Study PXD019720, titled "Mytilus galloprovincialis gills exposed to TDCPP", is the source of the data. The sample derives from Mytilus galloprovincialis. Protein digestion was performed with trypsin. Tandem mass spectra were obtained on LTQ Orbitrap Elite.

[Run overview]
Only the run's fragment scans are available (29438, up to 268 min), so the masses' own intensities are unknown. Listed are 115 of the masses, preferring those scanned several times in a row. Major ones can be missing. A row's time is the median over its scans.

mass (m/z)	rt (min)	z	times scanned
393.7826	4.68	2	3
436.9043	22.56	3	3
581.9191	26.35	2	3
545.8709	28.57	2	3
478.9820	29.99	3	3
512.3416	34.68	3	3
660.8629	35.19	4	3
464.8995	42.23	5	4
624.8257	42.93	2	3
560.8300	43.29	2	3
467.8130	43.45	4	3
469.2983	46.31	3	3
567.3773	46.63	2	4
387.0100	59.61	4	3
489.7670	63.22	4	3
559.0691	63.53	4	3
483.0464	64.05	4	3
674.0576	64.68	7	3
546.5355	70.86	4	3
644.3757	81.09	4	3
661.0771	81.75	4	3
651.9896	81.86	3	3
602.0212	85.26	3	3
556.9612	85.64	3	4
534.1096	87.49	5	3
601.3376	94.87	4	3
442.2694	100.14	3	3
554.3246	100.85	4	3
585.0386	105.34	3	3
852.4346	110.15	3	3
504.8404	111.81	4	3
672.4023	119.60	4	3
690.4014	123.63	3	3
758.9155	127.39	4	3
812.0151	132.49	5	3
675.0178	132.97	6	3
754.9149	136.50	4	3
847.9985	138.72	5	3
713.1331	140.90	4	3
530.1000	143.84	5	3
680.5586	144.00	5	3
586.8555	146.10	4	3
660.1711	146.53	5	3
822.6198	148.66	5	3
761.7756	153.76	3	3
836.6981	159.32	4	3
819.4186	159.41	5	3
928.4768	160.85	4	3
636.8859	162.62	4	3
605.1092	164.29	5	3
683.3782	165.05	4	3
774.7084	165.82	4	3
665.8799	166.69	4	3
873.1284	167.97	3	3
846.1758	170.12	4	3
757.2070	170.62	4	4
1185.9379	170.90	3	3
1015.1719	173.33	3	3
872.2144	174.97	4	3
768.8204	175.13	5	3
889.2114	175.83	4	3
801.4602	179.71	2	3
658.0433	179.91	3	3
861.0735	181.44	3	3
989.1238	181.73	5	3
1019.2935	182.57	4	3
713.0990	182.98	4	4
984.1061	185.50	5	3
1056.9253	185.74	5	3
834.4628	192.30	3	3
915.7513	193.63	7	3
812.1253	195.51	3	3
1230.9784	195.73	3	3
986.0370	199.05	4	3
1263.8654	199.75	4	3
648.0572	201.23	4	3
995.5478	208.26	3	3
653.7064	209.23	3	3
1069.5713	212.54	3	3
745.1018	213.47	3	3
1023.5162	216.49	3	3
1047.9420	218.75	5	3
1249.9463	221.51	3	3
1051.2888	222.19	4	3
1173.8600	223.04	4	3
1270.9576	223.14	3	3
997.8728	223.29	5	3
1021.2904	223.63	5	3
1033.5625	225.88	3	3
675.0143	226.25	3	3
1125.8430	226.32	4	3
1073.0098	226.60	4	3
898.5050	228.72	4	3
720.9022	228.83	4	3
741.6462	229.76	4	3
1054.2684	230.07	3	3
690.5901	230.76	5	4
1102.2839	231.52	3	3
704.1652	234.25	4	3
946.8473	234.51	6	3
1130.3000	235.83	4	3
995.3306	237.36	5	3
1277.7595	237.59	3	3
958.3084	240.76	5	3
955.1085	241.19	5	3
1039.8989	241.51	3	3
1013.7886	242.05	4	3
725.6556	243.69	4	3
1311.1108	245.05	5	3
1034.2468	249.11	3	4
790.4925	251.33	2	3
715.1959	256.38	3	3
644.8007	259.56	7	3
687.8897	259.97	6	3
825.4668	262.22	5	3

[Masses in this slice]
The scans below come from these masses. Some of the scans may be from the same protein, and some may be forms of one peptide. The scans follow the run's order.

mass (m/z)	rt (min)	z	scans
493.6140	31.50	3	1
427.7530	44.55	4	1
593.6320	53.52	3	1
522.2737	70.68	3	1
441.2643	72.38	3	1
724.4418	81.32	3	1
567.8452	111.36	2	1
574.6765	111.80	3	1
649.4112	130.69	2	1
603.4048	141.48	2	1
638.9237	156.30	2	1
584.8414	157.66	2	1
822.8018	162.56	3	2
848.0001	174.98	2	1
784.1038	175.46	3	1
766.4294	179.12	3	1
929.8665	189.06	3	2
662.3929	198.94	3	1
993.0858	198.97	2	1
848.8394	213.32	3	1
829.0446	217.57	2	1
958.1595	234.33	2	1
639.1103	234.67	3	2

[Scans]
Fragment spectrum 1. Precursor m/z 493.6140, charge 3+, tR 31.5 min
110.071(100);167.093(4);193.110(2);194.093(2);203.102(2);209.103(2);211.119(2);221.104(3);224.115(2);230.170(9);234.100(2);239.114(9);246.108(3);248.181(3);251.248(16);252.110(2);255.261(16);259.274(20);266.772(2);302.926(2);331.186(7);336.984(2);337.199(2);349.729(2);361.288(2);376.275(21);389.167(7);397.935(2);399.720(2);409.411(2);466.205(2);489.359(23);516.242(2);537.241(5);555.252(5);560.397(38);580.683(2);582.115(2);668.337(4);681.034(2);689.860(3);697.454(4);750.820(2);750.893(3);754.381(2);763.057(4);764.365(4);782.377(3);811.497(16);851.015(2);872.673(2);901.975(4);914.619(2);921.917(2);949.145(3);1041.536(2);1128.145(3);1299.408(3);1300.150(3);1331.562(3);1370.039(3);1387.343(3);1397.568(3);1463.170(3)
Marked peaks:
376.275,y1 +K[TMT6plex]
489.359,y2 +I
560.397,y3 +A
697.454,y4 +H
811.497,y6 +GG
239.114,b2 +HT
555.252,b6
668.337,b7 +L
782.377,b9 +GG
221.104,b2-H2O
466.205,b5-H2O
537.241,b6-H2O
764.365,b9-H2O
211.119,a2
754.381,a9
203.102,internal TT
209.103,internal HA
246.108,internal TGS
252.110,internal GGH
110.071,immonium H
230.170,intact tag
Interpretation: HTTGSALGGHAIK[TMT6plex] (confidence 0.99)
From: Cathepsin B-like cysteine proteinase (MGAL_10B076451, A0A8B6DHE3)

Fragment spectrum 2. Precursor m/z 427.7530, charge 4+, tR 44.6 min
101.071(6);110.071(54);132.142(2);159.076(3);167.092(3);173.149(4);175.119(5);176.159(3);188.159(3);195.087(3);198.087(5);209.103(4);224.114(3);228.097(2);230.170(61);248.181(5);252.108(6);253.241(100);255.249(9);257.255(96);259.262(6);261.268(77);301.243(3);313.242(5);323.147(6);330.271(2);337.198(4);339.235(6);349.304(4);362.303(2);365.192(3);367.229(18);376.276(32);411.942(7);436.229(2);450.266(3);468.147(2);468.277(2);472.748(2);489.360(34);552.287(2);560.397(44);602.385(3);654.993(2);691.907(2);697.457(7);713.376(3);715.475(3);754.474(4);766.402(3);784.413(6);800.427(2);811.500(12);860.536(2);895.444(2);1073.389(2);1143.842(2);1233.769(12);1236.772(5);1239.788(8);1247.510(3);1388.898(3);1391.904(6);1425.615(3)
Against scan 1, the neutral mass is about 229.16 Da heavier. The peaks in common include scan 1's y1, y2, y3, y4 and y6. Shifted by that mass: that scan's b2 to 468.277, b6 to 784.413.
Marked peaks:
376.276,y1 +K[TMT6plex]
489.360,y2 +I
560.397,y3 +A
697.457,y4 +H
754.474,y5 +G
811.500,y6 +G
367.229,b1 +[TMT6plex]-H
468.277,b2 +T
713.376,b5 +TGS
784.413,b6 +A
450.266,b2-H2O
766.402,b6-H2O
339.235,a1
252.108,internal GGH
323.147,internal GGHA
365.192,internal LGGH
110.071,immonium H
230.170,intact tag
Interpretation: [TMT6plex]-HTTGSALGGHAIK[TMT6plex] (confidence 0.99)
From: Cathepsin B-like cysteine proteinase (MGAL_10B076451, A0A8B6DHE3)

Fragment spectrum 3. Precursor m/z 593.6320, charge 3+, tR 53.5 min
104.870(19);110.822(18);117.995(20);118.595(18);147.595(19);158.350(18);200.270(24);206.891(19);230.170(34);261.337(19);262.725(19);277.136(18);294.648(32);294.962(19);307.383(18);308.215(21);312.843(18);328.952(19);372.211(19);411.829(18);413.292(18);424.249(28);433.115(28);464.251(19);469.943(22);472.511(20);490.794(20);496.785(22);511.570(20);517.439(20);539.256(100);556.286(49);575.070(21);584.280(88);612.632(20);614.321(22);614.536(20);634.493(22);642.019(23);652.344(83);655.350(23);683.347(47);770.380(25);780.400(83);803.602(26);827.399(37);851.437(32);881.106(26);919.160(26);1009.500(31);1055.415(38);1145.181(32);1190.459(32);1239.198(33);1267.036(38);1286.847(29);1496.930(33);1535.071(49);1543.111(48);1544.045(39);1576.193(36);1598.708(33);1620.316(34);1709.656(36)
Marked peaks:
539.256,y5
652.344,y6 +L
780.400,y7 +Q
851.437,y8 +A
1009.500,y10 +GT
424.249,b2 +[TMT6plex]-HG
584.280,b3 +C[Carbamidomethyl]
683.347,b4 +V
770.380,b5 +S
827.399,b6 +G
556.286,a3
655.350,a4
230.170,intact tag
Interpretation: [TMT6plex]-HGC[Carbamidomethyl]VSGTAQLGYSGR (confidence 0.99)
From: H-type lectin domain-containing protein (MGAL_10B088974, A0A8B6FPG5)

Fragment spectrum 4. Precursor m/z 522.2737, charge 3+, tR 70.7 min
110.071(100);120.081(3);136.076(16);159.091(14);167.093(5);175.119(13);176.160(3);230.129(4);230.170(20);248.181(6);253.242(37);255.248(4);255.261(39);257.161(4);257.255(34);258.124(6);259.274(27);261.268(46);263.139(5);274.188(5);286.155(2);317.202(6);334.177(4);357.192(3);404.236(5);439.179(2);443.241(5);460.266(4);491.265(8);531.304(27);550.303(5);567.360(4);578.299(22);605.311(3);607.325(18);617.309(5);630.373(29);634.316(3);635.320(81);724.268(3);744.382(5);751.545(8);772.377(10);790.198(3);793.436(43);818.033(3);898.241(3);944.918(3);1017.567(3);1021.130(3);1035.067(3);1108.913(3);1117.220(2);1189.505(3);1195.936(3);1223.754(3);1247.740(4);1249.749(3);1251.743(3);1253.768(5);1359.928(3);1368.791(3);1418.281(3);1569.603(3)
Marked peaks:
175.119,y1 +R
274.188,y2 +V
460.266,y3 +W
531.304,y4 +A
630.373,y5 +V
793.436,y6 +Y
317.202,b1 +[TMT6plex]-S
404.236,b2 +S
491.265,b3 +S
578.299,b4 +S
635.320,b5 +G
772.377,b6 +H
257.161,y2-NH3
443.241,y3-NH3
617.309,b5-H2O
550.303,a4
607.325,a5
744.382,a6
230.129,internal AW-CO
258.124,internal AW
263.139,internal YV
286.155,internal WV
334.177,internal YVA
357.192,internal VAW
110.071,immonium H
136.076,immonium Y
159.091,immonium W
230.170,intact tag
Interpretation: [TMT6plex]-SSSSGHYVAWVR (confidence 0.99)
From: ubiquitinyl hydrolase 1 (MGAL_10B033904, A0A8B6DDL3)

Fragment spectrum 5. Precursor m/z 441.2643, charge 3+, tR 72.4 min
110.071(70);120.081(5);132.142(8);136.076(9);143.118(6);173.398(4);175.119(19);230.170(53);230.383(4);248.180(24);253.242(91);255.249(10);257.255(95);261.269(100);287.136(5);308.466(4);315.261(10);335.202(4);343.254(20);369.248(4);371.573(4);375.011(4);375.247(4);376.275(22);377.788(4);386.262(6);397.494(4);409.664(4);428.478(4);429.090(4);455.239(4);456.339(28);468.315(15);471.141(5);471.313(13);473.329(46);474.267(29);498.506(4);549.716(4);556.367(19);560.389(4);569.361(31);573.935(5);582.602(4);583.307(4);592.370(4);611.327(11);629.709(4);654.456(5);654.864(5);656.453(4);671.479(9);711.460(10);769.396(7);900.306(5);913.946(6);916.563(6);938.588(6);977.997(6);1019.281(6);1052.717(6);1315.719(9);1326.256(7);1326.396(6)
Marked peaks:
175.119,y1 +R
474.267,y4 +AVE
611.327,y5 +H
769.396,y7 +SA
343.254,b1 +[TMT6plex]-L
456.339,b2 +L
711.460,b5 +PSA
287.136,y2-NH3
315.261,a1
110.071,immonium H
230.170,intact tag
Interpretation: [TMT6plex]-LLPSAHAVER (confidence 0.98)
From: Acyl-CoA dehydrogenase family member 10 (MGAL_10B017474, A0A8B6GBP5)

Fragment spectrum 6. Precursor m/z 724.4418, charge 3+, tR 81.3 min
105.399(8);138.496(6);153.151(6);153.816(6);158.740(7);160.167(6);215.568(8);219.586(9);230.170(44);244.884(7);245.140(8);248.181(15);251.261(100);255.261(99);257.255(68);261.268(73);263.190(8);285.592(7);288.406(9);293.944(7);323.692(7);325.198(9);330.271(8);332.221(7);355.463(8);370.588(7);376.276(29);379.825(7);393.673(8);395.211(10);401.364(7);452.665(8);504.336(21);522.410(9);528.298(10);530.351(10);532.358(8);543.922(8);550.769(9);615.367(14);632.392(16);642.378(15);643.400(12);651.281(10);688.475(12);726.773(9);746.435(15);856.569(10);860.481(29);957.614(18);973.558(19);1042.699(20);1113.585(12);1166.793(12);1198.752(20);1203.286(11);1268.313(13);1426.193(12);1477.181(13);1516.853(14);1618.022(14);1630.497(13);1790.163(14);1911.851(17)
Marked peaks:
376.276,y1 +K[TMT6plex]
504.336,y2 +Q
632.392,y3 +Q
746.435,y4 +N
860.481,y5 +N
973.558,y6 +L
688.475,b2 +[TMT6plex]-TK[TMT6plex]
856.569,b4 +PA
957.614,b5 +T
1198.752,b7 +IQ
615.367,y3-NH3
230.170,intact tag
Interpretation: [TMT6plex]-TK[TMT6plex]PATIQLNNQQK[TMT6plex] (confidence 0.99)
From: Centrin-1 (MGAL_10B019251, A0A8B6H194)

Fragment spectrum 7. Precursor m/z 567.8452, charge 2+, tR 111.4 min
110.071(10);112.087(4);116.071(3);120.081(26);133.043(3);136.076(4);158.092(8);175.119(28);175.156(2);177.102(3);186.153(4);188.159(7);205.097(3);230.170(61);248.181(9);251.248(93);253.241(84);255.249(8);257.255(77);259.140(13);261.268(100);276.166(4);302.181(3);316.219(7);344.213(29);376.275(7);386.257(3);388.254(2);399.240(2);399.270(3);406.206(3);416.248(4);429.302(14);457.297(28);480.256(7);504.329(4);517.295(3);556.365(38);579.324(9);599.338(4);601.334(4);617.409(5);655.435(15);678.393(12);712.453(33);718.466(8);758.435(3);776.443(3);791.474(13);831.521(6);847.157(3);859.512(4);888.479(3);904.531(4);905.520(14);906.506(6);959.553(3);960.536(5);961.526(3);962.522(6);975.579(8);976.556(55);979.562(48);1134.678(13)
Marked peaks:
175.119,y1 +R
276.166,y2 +T
480.256,y4 +GF
579.324,y5 +V
678.393,y6 +V
791.474,y7 +I
344.213,b1 +[TMT6plex]-N
457.297,b2 +I
556.365,b3 +V
655.435,b4 +V
712.453,b5 +G
158.092,y1-NH3
259.140,y2-NH3
406.206,y3-NH3
316.219,a1
429.302,a2
1134.678,prec
112.087,immonium R-NH3
120.081,immonium F
230.170,intact tag
Interpretation: [TMT6plex]-NIVVGFTR (confidence 0.99)
From: Propionyl-CoA carboxylase beta chain, mitochondrial (MGAL_10B075948, A0A8B6EPF5)

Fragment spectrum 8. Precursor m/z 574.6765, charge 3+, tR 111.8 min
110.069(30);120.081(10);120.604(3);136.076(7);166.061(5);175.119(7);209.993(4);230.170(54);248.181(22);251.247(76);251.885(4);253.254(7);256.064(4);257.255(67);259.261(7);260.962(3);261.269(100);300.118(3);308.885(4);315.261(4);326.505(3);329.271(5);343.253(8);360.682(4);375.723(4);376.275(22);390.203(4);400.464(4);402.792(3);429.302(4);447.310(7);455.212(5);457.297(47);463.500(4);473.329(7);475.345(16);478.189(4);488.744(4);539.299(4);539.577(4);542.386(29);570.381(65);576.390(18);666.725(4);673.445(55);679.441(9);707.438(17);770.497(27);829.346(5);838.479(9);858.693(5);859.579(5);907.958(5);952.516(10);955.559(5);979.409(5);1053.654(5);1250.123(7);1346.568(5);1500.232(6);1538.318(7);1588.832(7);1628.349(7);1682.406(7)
Marked peaks:
376.275,y1 +K[TMT6plex]
475.345,y2 +V
576.390,y3 +T
673.445,y4 +P
770.497,y5 +P
343.253,b1 +[TMT6plex]-L
457.297,b2 +N
570.381,b3 +I
707.438,b4 +H
838.479,b5 +M
952.516,b6 +N
315.261,a1
429.302,a2
542.386,a3
679.441,a4
110.069,immonium H
230.170,intact tag
Interpretation: [TMT6plex]-LNIHMNPPTVK[TMT6plex] (confidence 0.99)
From: Signal transducer and activator of transcription 5B (MGAL_10B092482, A0A8B6EWX1)

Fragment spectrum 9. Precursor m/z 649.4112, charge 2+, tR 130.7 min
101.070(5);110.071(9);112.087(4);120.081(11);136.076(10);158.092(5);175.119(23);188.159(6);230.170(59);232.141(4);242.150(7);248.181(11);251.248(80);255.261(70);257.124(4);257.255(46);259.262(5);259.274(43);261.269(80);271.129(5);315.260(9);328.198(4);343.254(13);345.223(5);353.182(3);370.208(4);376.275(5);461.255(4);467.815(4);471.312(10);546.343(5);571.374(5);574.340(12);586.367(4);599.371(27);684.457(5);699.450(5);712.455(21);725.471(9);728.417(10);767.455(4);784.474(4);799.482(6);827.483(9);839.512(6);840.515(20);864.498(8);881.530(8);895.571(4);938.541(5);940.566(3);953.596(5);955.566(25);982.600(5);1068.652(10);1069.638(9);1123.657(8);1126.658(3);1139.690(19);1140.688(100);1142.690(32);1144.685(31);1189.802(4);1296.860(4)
Marked peaks:
175.119,y1 +R
232.141,y2 +G
345.223,y3 +I
586.367,y6 +AGL
712.455,b5
840.515,b7 +AG
953.596,b8 +L
158.092,y1-NH3
328.198,y3-NH3
684.457,a5
112.087,immonium R-NH3
230.170,intact tag
Interpretation: SK[TMT6plex]GLPAGLIGR (confidence 0.50) or SK[TMT6plex]GPLAGLIGR (confidence 0.20)
From: Acyl-CoA dehydrogenase family member 10 (MGAL_10B017474, A0A8B6GBP5), if the peptide is right

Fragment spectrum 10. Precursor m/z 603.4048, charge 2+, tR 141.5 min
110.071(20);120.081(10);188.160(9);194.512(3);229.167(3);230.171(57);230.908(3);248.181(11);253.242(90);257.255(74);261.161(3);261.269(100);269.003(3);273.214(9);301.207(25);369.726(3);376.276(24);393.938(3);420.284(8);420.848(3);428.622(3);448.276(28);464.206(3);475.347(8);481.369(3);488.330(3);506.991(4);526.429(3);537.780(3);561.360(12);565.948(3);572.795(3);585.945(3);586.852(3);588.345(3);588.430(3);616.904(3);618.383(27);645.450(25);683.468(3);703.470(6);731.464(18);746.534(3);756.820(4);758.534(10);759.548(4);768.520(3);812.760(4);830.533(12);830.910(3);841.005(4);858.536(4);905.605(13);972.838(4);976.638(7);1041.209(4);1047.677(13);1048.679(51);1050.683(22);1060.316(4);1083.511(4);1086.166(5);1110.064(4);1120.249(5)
Marked peaks:
376.276,y1 +K[TMT6plex]
475.347,y2 +V
588.430,y3 +L
645.450,y4 +G
758.534,y5 +I
905.605,y6 +F
301.207,b1 +[TMT6plex]-A
448.276,b2 +F
561.360,b3 +I
618.383,b4 +G
731.464,b5 +L
830.533,b6 +V
273.214,a1
420.284,a2
703.470,a5
120.081,immonium F
230.171,intact tag
Interpretation: [TMT6plex]-AFIGLVK[TMT6plex] (confidence 0.99)
From: C2H2-type domain-containing protein (MGAL_10B092752, A0A8B6CPA9)

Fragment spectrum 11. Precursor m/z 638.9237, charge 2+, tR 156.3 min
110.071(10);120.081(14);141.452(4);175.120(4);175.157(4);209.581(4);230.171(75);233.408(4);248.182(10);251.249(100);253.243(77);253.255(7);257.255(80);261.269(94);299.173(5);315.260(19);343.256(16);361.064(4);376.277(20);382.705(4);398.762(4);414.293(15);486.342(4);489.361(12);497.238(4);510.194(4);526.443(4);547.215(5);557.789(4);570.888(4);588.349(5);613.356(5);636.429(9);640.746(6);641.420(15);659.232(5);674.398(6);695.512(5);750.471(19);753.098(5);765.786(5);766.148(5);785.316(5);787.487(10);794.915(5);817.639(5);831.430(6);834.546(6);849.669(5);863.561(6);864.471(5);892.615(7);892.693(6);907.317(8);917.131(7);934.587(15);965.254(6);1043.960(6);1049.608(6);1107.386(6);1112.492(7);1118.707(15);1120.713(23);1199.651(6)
Marked peaks:
376.277,y1 +K[TMT6plex]
489.361,y2 +I
636.429,y3 +F
750.471,y4 +N
863.561,y5 +L
934.587,y6 +A
343.256,b1 +[TMT6plex]-I
414.293,b2 +A
641.420,b4 +LN
315.260,a1
120.081,immonium F
230.171,intact tag
Interpretation: [TMT6plex]-IALNFIK[TMT6plex] (confidence 0.50) or [TMT6plex]-IAINFLK[TMT6plex] (confidence 0.50)
From: RZ-type domain-containing protein (MGAL_10B053864, A0A8B6FLH1)

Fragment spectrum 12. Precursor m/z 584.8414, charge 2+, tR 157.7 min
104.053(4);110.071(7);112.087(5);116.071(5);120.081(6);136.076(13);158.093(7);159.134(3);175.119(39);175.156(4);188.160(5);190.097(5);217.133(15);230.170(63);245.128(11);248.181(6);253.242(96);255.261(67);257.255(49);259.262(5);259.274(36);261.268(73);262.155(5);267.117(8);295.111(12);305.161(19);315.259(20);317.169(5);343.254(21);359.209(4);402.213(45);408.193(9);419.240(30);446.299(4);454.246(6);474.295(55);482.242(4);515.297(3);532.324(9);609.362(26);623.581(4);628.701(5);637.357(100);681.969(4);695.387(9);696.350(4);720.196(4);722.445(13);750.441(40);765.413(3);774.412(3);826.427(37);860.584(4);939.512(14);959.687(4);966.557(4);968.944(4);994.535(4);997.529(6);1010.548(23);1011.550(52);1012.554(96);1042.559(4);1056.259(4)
Marked peaks:
175.119,y1 +R
419.240,y3 +PF
532.324,y4 +I
695.387,y5 +Y
826.427,y6 +M
343.254,b1 +[TMT6plex]-I
474.295,b2 +M
637.357,b3 +Y
750.441,b4 +I
158.093,y1-NH3
305.161,y2-NH3
402.213,y3-NH3
515.297,y4-NH3
315.259,a1
446.299,a2
609.362,a3
722.445,a4
408.193,internal MYI
104.053,immonium M
112.087,immonium R-NH3
120.081,immonium F
136.076,immonium Y
230.170,intact tag
Interpretation: [TMT6plex]-IMYIPFR (confidence 0.70)
From: a variant or close relative of H-type lectin domain-containing protein (MGAL_10B088974, A0A8B6FPG5), if the peptide is right

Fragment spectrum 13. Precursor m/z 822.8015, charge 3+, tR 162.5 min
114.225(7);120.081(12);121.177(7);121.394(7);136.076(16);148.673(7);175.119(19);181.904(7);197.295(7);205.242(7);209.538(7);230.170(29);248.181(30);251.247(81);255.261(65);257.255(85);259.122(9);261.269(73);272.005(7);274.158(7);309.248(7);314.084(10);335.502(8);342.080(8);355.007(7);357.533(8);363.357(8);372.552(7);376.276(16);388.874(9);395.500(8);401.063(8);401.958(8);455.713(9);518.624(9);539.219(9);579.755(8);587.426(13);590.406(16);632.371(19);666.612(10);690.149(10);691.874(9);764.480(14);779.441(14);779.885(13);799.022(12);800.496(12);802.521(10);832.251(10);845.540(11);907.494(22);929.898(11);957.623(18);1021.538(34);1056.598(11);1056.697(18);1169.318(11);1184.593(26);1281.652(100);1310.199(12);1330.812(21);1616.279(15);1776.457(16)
Marked peaks:
175.119,y1 +R
632.371,y6
779.441,y7 +F
907.494,y8 +Q
1021.538,y9 +N
1184.593,y10 +Y
1281.652,y11 +P
587.426,b1 +[TMT6plex]-K[TMT6plex]
957.623,b4 +LWA
1056.697,b5 +V
120.081,immonium F
136.076,immonium Y
230.170,intact tag
Interpretation: [TMT6plex]-K[TMT6plex]LWAVEPYNQFSGSLIR (confidence 0.99)
From: Putative C1q domain containing protein MgC1q87 (MgC1q87, F0V4C4)

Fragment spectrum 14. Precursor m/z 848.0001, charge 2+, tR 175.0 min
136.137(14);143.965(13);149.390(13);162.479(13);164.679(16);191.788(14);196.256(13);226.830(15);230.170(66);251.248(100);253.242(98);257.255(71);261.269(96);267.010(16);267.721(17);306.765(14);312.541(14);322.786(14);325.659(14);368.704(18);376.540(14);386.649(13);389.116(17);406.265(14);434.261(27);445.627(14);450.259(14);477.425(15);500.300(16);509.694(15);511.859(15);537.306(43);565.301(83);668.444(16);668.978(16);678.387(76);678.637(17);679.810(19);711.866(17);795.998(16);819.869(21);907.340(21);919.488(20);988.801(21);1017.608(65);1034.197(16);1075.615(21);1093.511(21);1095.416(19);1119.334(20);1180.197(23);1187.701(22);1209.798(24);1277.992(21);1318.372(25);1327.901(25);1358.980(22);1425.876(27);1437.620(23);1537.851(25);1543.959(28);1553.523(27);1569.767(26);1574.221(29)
Marked peaks:
1017.608,y8
434.261,b2 +[TMT6plex]-GF
565.301,b3 +M
678.387,b4 +L
919.488,b7 +PSG
500.300,y8-H2O++
406.265,a2
537.306,a3
230.170,intact tag
Interpretation: [TMT6plex]-GFMLPSGLSLSK[TMT6plex] (confidence 0.90)
From: MADS-box transcription enhancer factor 2A (MGAL_10B044649, A0A8B6FEN9)

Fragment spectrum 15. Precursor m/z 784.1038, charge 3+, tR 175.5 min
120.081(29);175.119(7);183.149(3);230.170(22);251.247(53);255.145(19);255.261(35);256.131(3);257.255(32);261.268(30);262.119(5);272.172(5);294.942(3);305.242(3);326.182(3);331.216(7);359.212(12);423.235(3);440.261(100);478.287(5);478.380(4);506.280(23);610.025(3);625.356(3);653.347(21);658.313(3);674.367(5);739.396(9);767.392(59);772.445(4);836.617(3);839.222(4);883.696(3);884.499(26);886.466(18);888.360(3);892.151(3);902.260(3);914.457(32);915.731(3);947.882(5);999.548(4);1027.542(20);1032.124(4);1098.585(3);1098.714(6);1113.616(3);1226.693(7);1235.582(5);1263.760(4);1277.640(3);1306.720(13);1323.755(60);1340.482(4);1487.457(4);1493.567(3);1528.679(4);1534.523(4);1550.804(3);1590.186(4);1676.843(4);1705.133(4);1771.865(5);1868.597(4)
Marked peaks:
175.119,y1 +R
272.172,y2 +P
440.261,y4 +PA
1113.616,y8
1226.693,y9 +L
1323.755,y10 +P
359.212,b1 +[TMT6plex]-E
506.280,b2 +F
653.347,b3 +F
767.392,b4 +N
914.457,b5 +F
1027.542,b6 +L
255.145,y2-NH3
326.182,y3-NH3
423.235,y4-NH3
331.216,a1
478.287,a2
625.356,a3
739.396,a4
886.466,a5
999.548,a6
262.119,internal FN
674.367,internal SNK[TMT6plex]D
884.499,internal PLSNK[TMT6plex]D
120.081,immonium F
230.170,intact tag
Interpretation: [TMT6plex]-EFFNFLPLSNK[TMT6plex]DPAPR (confidence 0.99)
From: Propionyl-CoA carboxylase beta chain, mitochondrial (MGAL_10B075948, A0A8B6EPF5)

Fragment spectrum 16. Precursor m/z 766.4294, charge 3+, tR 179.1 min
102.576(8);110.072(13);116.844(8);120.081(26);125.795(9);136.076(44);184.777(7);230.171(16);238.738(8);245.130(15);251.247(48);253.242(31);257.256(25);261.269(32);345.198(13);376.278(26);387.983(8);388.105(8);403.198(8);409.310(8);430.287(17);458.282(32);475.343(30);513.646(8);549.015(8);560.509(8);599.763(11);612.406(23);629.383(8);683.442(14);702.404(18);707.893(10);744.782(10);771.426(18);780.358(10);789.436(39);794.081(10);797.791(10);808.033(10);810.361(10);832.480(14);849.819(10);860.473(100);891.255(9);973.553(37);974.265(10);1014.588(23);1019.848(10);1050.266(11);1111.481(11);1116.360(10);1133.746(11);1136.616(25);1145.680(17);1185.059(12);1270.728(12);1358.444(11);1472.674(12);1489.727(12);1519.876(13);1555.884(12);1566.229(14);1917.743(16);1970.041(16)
Marked peaks:
376.278,y1 +K[TMT6plex]
475.343,y2 +V
612.406,y3 +H
683.442,y4 +A
1014.588,y7 +PAY
345.198,b1 +[TMT6plex]-D
458.282,b2 +I
702.404,b4 +PF
789.436,b5 +S
860.473,b6 +A
973.553,b7 +I
1136.616,b8 +Y
771.426,b5-H2O
430.287,a2
832.480,a6
245.130,internal PF
403.198,internal PFSA
110.072,immonium H
120.081,immonium F
136.076,immonium Y
230.171,intact tag
Interpretation: [TMT6plex]-DIPFSAIYFPAYAHVK[TMT6plex] (confidence 0.99)
From: dolichyl-diphosphooligosaccharide--protein glycotransferase (MGAL_10B040928, A0A8B6GD52)

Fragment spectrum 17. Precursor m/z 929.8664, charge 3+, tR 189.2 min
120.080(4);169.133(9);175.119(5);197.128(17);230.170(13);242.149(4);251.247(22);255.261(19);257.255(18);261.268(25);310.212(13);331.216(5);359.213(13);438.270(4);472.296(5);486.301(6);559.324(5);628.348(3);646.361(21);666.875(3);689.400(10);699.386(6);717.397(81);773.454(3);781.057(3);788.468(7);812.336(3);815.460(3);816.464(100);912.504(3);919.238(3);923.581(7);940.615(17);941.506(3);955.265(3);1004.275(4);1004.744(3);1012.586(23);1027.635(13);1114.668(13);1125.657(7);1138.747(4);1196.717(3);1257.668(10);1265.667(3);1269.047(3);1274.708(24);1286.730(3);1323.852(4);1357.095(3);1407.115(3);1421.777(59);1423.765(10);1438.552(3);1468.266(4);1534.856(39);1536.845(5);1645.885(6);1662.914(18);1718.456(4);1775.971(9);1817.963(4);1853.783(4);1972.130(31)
Marked peaks:
175.119,y1 +R
486.301,y4 +PTL
940.615,y6 +PK[TMT6plex]
1027.635,y7 +S
1114.668,y8 +S
1274.708,y9 +C[Carbamidomethyl]
1421.777,y10 +F
1534.856,y11 +L
1662.914,y12 +Q
1972.130,y15 +PVL
359.213,b1 +[TMT6plex]-E
472.296,b2 +L
559.324,b3 +S
646.361,b4 +S
717.397,b5 +A
816.464,b6 +V
1012.586,b8 +PV
1125.657,b9 +L
923.581,y6-NH3
1257.668,y9-NH3
1645.885,y12-NH3
628.348,b4-H2O
699.386,b5-H2O
331.216,a1
689.400,a5
788.468,a6
169.133,internal VP-CO
197.128,internal VP
242.149,internal LQ
310.212,internal PVL
438.270,internal PVLQ
120.080,immonium F
230.170,intact tag
Interpretation: [TMT6plex]-ELSSAVPVLQLFC[Carbamidomethyl]SSPK[TMT6plex]PTLR (confidence 0.99)
From: Coatomer subunit gamma (MGAL_10B001934, A0A8B6BSR2)

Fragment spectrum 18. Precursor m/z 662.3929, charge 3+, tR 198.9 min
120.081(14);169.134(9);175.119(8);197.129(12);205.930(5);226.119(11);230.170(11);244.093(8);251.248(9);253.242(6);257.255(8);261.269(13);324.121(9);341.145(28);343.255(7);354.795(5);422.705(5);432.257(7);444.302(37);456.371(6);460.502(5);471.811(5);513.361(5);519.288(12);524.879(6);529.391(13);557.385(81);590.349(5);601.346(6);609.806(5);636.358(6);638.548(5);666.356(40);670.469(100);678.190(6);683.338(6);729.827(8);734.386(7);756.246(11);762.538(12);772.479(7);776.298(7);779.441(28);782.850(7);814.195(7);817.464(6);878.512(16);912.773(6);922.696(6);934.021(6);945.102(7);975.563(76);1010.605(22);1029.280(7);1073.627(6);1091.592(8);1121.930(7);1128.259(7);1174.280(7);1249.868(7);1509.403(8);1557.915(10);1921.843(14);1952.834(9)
Marked peaks:
175.119,y1 +R
432.257,y4 +GSL
519.288,y5 +S
666.356,y6 +F
779.441,y7 +L
878.512,y8 +V
975.563,y9 +P
343.255,b1 +[TMT6plex]-L
444.302,b2 +T
557.385,b3 +I
670.469,b4 +L
1010.605,b7 +PQD
529.391,a3
169.134,internal PV-CO
197.129,internal PV
226.119,internal PQ
244.093,internal QD
341.145,internal PQD
120.081,immonium F
230.170,intact tag
Interpretation: [TMT6plex]-LTILPQDPVLFSGSLR (confidence 0.98)
From: ABC-type glutathione-S-conjugate transporter (MGAL_10B069087, A0A8B6BQI9)

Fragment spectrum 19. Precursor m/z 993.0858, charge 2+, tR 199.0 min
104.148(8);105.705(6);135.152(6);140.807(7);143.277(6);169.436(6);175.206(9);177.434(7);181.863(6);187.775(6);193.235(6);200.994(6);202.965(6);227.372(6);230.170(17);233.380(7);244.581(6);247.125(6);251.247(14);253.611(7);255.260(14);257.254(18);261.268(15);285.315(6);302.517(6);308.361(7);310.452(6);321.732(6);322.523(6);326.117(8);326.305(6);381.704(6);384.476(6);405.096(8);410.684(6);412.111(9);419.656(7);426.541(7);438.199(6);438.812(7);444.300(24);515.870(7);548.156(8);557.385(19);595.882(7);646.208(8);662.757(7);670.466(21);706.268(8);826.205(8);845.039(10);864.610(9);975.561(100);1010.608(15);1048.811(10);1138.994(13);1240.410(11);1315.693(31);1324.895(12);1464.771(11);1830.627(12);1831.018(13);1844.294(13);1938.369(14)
Same neutral mass as scan 18, at another charge and at about the same time. Recurring here: scan 18's b2, b3, b4, b7 and y9.
Marked peaks:
975.561,y9
1315.693,y12 +PQD
444.300,b2 +[TMT6plex]-LT
557.385,b3 +I
670.466,b4 +L
1010.608,b7 +PQD
438.199,internal PQDP
230.170,intact tag
Interpretation: [TMT6plex]-LTILPQDPVLFSGSLR (confidence 0.90)
From: ABC-type glutathione-S-conjugate transporter (MGAL_10B069087, A0A8B6BQI9)

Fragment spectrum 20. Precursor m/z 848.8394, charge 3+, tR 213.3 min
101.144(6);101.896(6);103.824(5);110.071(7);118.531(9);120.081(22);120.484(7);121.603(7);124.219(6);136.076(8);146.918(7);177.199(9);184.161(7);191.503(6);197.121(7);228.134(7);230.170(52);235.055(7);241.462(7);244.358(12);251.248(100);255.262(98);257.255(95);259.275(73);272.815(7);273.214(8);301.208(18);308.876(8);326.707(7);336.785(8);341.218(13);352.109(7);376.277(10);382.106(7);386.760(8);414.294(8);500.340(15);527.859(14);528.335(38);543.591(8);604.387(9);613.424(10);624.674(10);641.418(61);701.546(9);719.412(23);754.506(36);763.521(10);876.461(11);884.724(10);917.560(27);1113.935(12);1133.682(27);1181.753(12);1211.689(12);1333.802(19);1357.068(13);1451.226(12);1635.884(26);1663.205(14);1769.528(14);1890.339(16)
Marked peaks:
376.277,y1 +K[TMT6plex]
604.387,y3 +EV
719.412,y4 +D
1133.682,y6 +GK[TMT6plex]
1333.802,y8 +TV
301.208,b1 +[TMT6plex]-A
414.294,b2 +L
528.335,b3 +N
641.418,b4 +L
754.506,b5 +I
917.560,b6 +Y
1211.689,b8 +FF
273.214,a1
500.340,a3
613.424,a4
341.218,internal LNL
120.081,immonium F
136.076,immonium Y
230.170,intact tag
Interpretation: [TMT6plex]-ALNLIYFFTVGK[TMT6plex]DEVK[TMT6plex] (confidence 0.99)
From: Obg-like ATPase 1 (MGAL_10B076908, A0A8B6FBK7)

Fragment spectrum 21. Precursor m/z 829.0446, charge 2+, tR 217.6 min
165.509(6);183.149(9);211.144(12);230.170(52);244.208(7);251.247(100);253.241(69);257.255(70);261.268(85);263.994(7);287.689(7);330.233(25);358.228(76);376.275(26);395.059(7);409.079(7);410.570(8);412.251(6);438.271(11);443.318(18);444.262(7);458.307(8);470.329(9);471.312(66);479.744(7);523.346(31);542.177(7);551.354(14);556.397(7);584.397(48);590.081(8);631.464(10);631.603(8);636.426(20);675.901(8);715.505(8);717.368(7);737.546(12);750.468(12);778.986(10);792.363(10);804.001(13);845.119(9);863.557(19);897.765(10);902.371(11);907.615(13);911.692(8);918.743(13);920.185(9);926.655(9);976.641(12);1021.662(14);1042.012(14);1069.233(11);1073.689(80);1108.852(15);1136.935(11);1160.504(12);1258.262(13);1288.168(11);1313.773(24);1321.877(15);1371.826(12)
Marked peaks:
376.275,y1 +K[TMT6plex]
523.346,y2 +F
636.426,y3 +I
750.468,y4 +N
863.557,y5 +L
976.641,y6 +I
1073.689,y7 +P
358.228,b1 +[TMT6plex]-Q
471.312,b2 +I
584.397,b3 +L
907.615,b6 +PIL
1021.662,b7 +N
330.233,a1
443.318,a2
556.397,a3
438.271,internal PILN
551.354,internal PILNI
230.170,intact tag
Interpretation: [TMT6plex]-QILPILNIFK[TMT6plex] (confidence 0.99)
From: Uncharacterized protein (MGAL_10B018108, A0A8B6ES13)

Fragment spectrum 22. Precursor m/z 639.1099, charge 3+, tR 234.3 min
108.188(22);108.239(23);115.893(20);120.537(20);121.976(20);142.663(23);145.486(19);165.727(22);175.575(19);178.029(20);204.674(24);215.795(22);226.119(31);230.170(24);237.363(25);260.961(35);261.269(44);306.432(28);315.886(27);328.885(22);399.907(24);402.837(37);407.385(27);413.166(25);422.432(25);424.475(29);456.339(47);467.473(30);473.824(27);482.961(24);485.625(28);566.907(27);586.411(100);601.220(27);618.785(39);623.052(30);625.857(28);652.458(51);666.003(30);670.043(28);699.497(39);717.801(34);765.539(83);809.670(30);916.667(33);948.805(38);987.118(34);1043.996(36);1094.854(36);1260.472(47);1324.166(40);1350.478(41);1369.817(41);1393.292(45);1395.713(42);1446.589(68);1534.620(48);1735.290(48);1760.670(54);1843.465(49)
Marked peaks:
586.411,y3 +PIK[TMT6plex]
699.497,y4 +I
456.339,b2 +[TMT6plex]-IL
652.458,b4 +PV
765.539,b5 +I
230.170,intact tag
Interpretation: [TMT6plex]-ILPVIPQLIIPIK[TMT6plex] (confidence 0.90)
From: Uncharacterized protein (MGAL_10B018108, A0A8B6ES13)

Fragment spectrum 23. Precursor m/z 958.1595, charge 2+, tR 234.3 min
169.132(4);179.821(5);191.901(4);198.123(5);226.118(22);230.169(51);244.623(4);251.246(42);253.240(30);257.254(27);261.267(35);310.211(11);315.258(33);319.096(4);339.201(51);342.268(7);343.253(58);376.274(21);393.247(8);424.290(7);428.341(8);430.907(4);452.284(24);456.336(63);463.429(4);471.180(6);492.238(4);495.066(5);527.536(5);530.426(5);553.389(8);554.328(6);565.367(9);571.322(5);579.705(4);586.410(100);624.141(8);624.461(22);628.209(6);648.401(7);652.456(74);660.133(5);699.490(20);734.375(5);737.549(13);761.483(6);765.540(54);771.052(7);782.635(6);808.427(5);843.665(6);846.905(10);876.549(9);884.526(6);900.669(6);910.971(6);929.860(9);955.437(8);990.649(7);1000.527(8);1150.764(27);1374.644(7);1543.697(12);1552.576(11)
Same neutral mass as scan 22, in a different charge state and at about the same time. Recurring here: scan 22's b2, b4, b5, y3 and y4.
Marked peaks:
376.274,y1 +K[TMT6plex]
586.410,y3 +PI
699.490,y4 +I
1150.764,y8
343.253,b1 +[TMT6plex]-I
456.336,b2 +L
553.389,b3 +P
652.456,b4 +V
765.540,b5 +I
990.649,b7 +PQ
315.258,a1
428.341,a2
624.461,a4
737.549,a5
198.123,internal PQ-CO
226.118,internal PQ
310.211,internal LPV
339.201,internal IPQ
452.284,internal IPQL
565.367,internal PQLII
648.401,internal PVIPQL
230.169,intact tag
Interpretation: [TMT6plex]-ILPVIPQLIIPIK[TMT6plex] (confidence 0.99)
From: Uncharacterized protein (MGAL_10B018108, A0A8B6ES13)

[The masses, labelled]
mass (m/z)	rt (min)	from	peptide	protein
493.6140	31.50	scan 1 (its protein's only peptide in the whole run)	HTTGSALGGHAIK[TMT6plex]	Cathepsin B-like cysteine proteinase (A0A8B6DHE3) (rests on one peptide)
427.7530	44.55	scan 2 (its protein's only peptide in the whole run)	[TMT6plex]-HTTGSALGGHAIK[TMT6plex]	Cathepsin B-like cysteine proteinase (A0A8B6DHE3) (rests on one peptide)
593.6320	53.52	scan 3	[TMT6plex]-HGC[Carbamidomethyl]VSGTAQLGYSGR	H-type lectin domain-containing protein (A0A8B6FPG5)
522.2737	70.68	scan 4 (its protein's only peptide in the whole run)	[TMT6plex]-SSSSGHYVAWVR	ubiquitinyl hydrolase 1 (A0A8B6DDL3) (rests on one peptide)
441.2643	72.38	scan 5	[TMT6plex]-LLPSAHAVER	Acyl-CoA dehydrogenase family member 10 (A0A8B6GBP5)
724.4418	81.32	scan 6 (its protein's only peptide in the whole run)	[TMT6plex]-TK[TMT6plex]PATIQLNNQQK[TMT6plex]	Centrin-1 (A0A8B6H194) (rests on one peptide)
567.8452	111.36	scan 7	[TMT6plex]-NIVVGFTR	Propionyl-CoA carboxylase beta chain, mitochondrial (A0A8B6EPF5)
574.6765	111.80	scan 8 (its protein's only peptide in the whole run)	[TMT6plex]-LNIHMNPPTVK[TMT6plex]	Signal transducer and activator of transcription 5B (A0A8B6EWX1) (rests on one peptide)
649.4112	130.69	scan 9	SK[TMT6plex]GLPAGLIGR (uncertain)	Acyl-CoA dehydrogenase family member 10 (A0A8B6GBP5), if the peptide is right
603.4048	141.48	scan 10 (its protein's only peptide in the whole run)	[TMT6plex]-AFIGLVK[TMT6plex]	C2H2-type domain-containing protein (A0A8B6CPA9) (rests on one peptide)
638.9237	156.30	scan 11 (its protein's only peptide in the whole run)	[TMT6plex]-IALNFIK[TMT6plex] (I or L uncertain)	RZ-type domain-containing protein (A0A8B6FLH1) (rests on one peptide)
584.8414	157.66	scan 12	[TMT6plex]-IMYIPFR (uncertain)	a variant or close relative of H-type lectin domain-containing protein (A0A8B6FPG5), if the peptide is right
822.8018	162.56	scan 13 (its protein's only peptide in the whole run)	[TMT6plex]-K[TMT6plex]LWAVEPYNQFSGSLIR	MgC1q87 (rests on one peptide)
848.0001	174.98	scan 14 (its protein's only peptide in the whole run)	[TMT6plex]-GFMLPSGLSLSK[TMT6plex]	MADS-box transcription enhancer factor 2A (A0A8B6FEN9) (rests on one peptide)
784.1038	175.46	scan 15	[TMT6plex]-EFFNFLPLSNK[TMT6plex]DPAPR	Propionyl-CoA carboxylase beta chain, mitochondrial (A0A8B6EPF5)
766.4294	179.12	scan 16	[TMT6plex]-DIPFSAIYFPAYAHVK[TMT6plex]	dolichyl-diphosphooligosaccharide--protein glycotransferase (A0A8B6GD52)
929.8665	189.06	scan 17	[TMT6plex]-ELSSAVPVLQLFC[Carbamidomethyl]SSPK[TMT6plex]PTLR	Coatomer subunit gamma (A0A8B6BSR2)
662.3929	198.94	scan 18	[TMT6plex]-LTILPQDPVLFSGSLR	ABC-type glutathione-S-conjugate transporter (A0A8B6BQI9)
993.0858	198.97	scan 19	[TMT6plex]-LTILPQDPVLFSGSLR	ABC-type glutathione-S-conjugate transporter (A0A8B6BQI9)
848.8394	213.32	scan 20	[TMT6plex]-ALNLIYFFTVGK[TMT6plex]DEVK[TMT6plex]	Obg-like ATPase 1 (A0A8B6FBK7)
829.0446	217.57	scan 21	[TMT6plex]-QILPILNIFK[TMT6plex]	Uncharacterized protein (A0A8B6ES13)
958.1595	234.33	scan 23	[TMT6plex]-ILPVIPQLIIPIK[TMT6plex]	Uncharacterized protein (A0A8B6ES13)
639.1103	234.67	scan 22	[TMT6plex]-ILPVIPQLIIPIK[TMT6plex]	Uncharacterized protein (A0A8B6ES13)

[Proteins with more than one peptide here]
- Scans 7 and 15: 2 peptides of Propionyl-CoA carboxylase beta chain, mitochondrial (MGAL_10B075948, A0A8B6EPF5). These scans cover residues 70-85 and 136-143 of its 335 residues.
- Scans 21, 22 and 23: 2 peptides of Uncharacterized protein (MGAL_10B018108, A0A8B6ES13). These scans cover residues 137-149 and 187-196 of its 252 residues.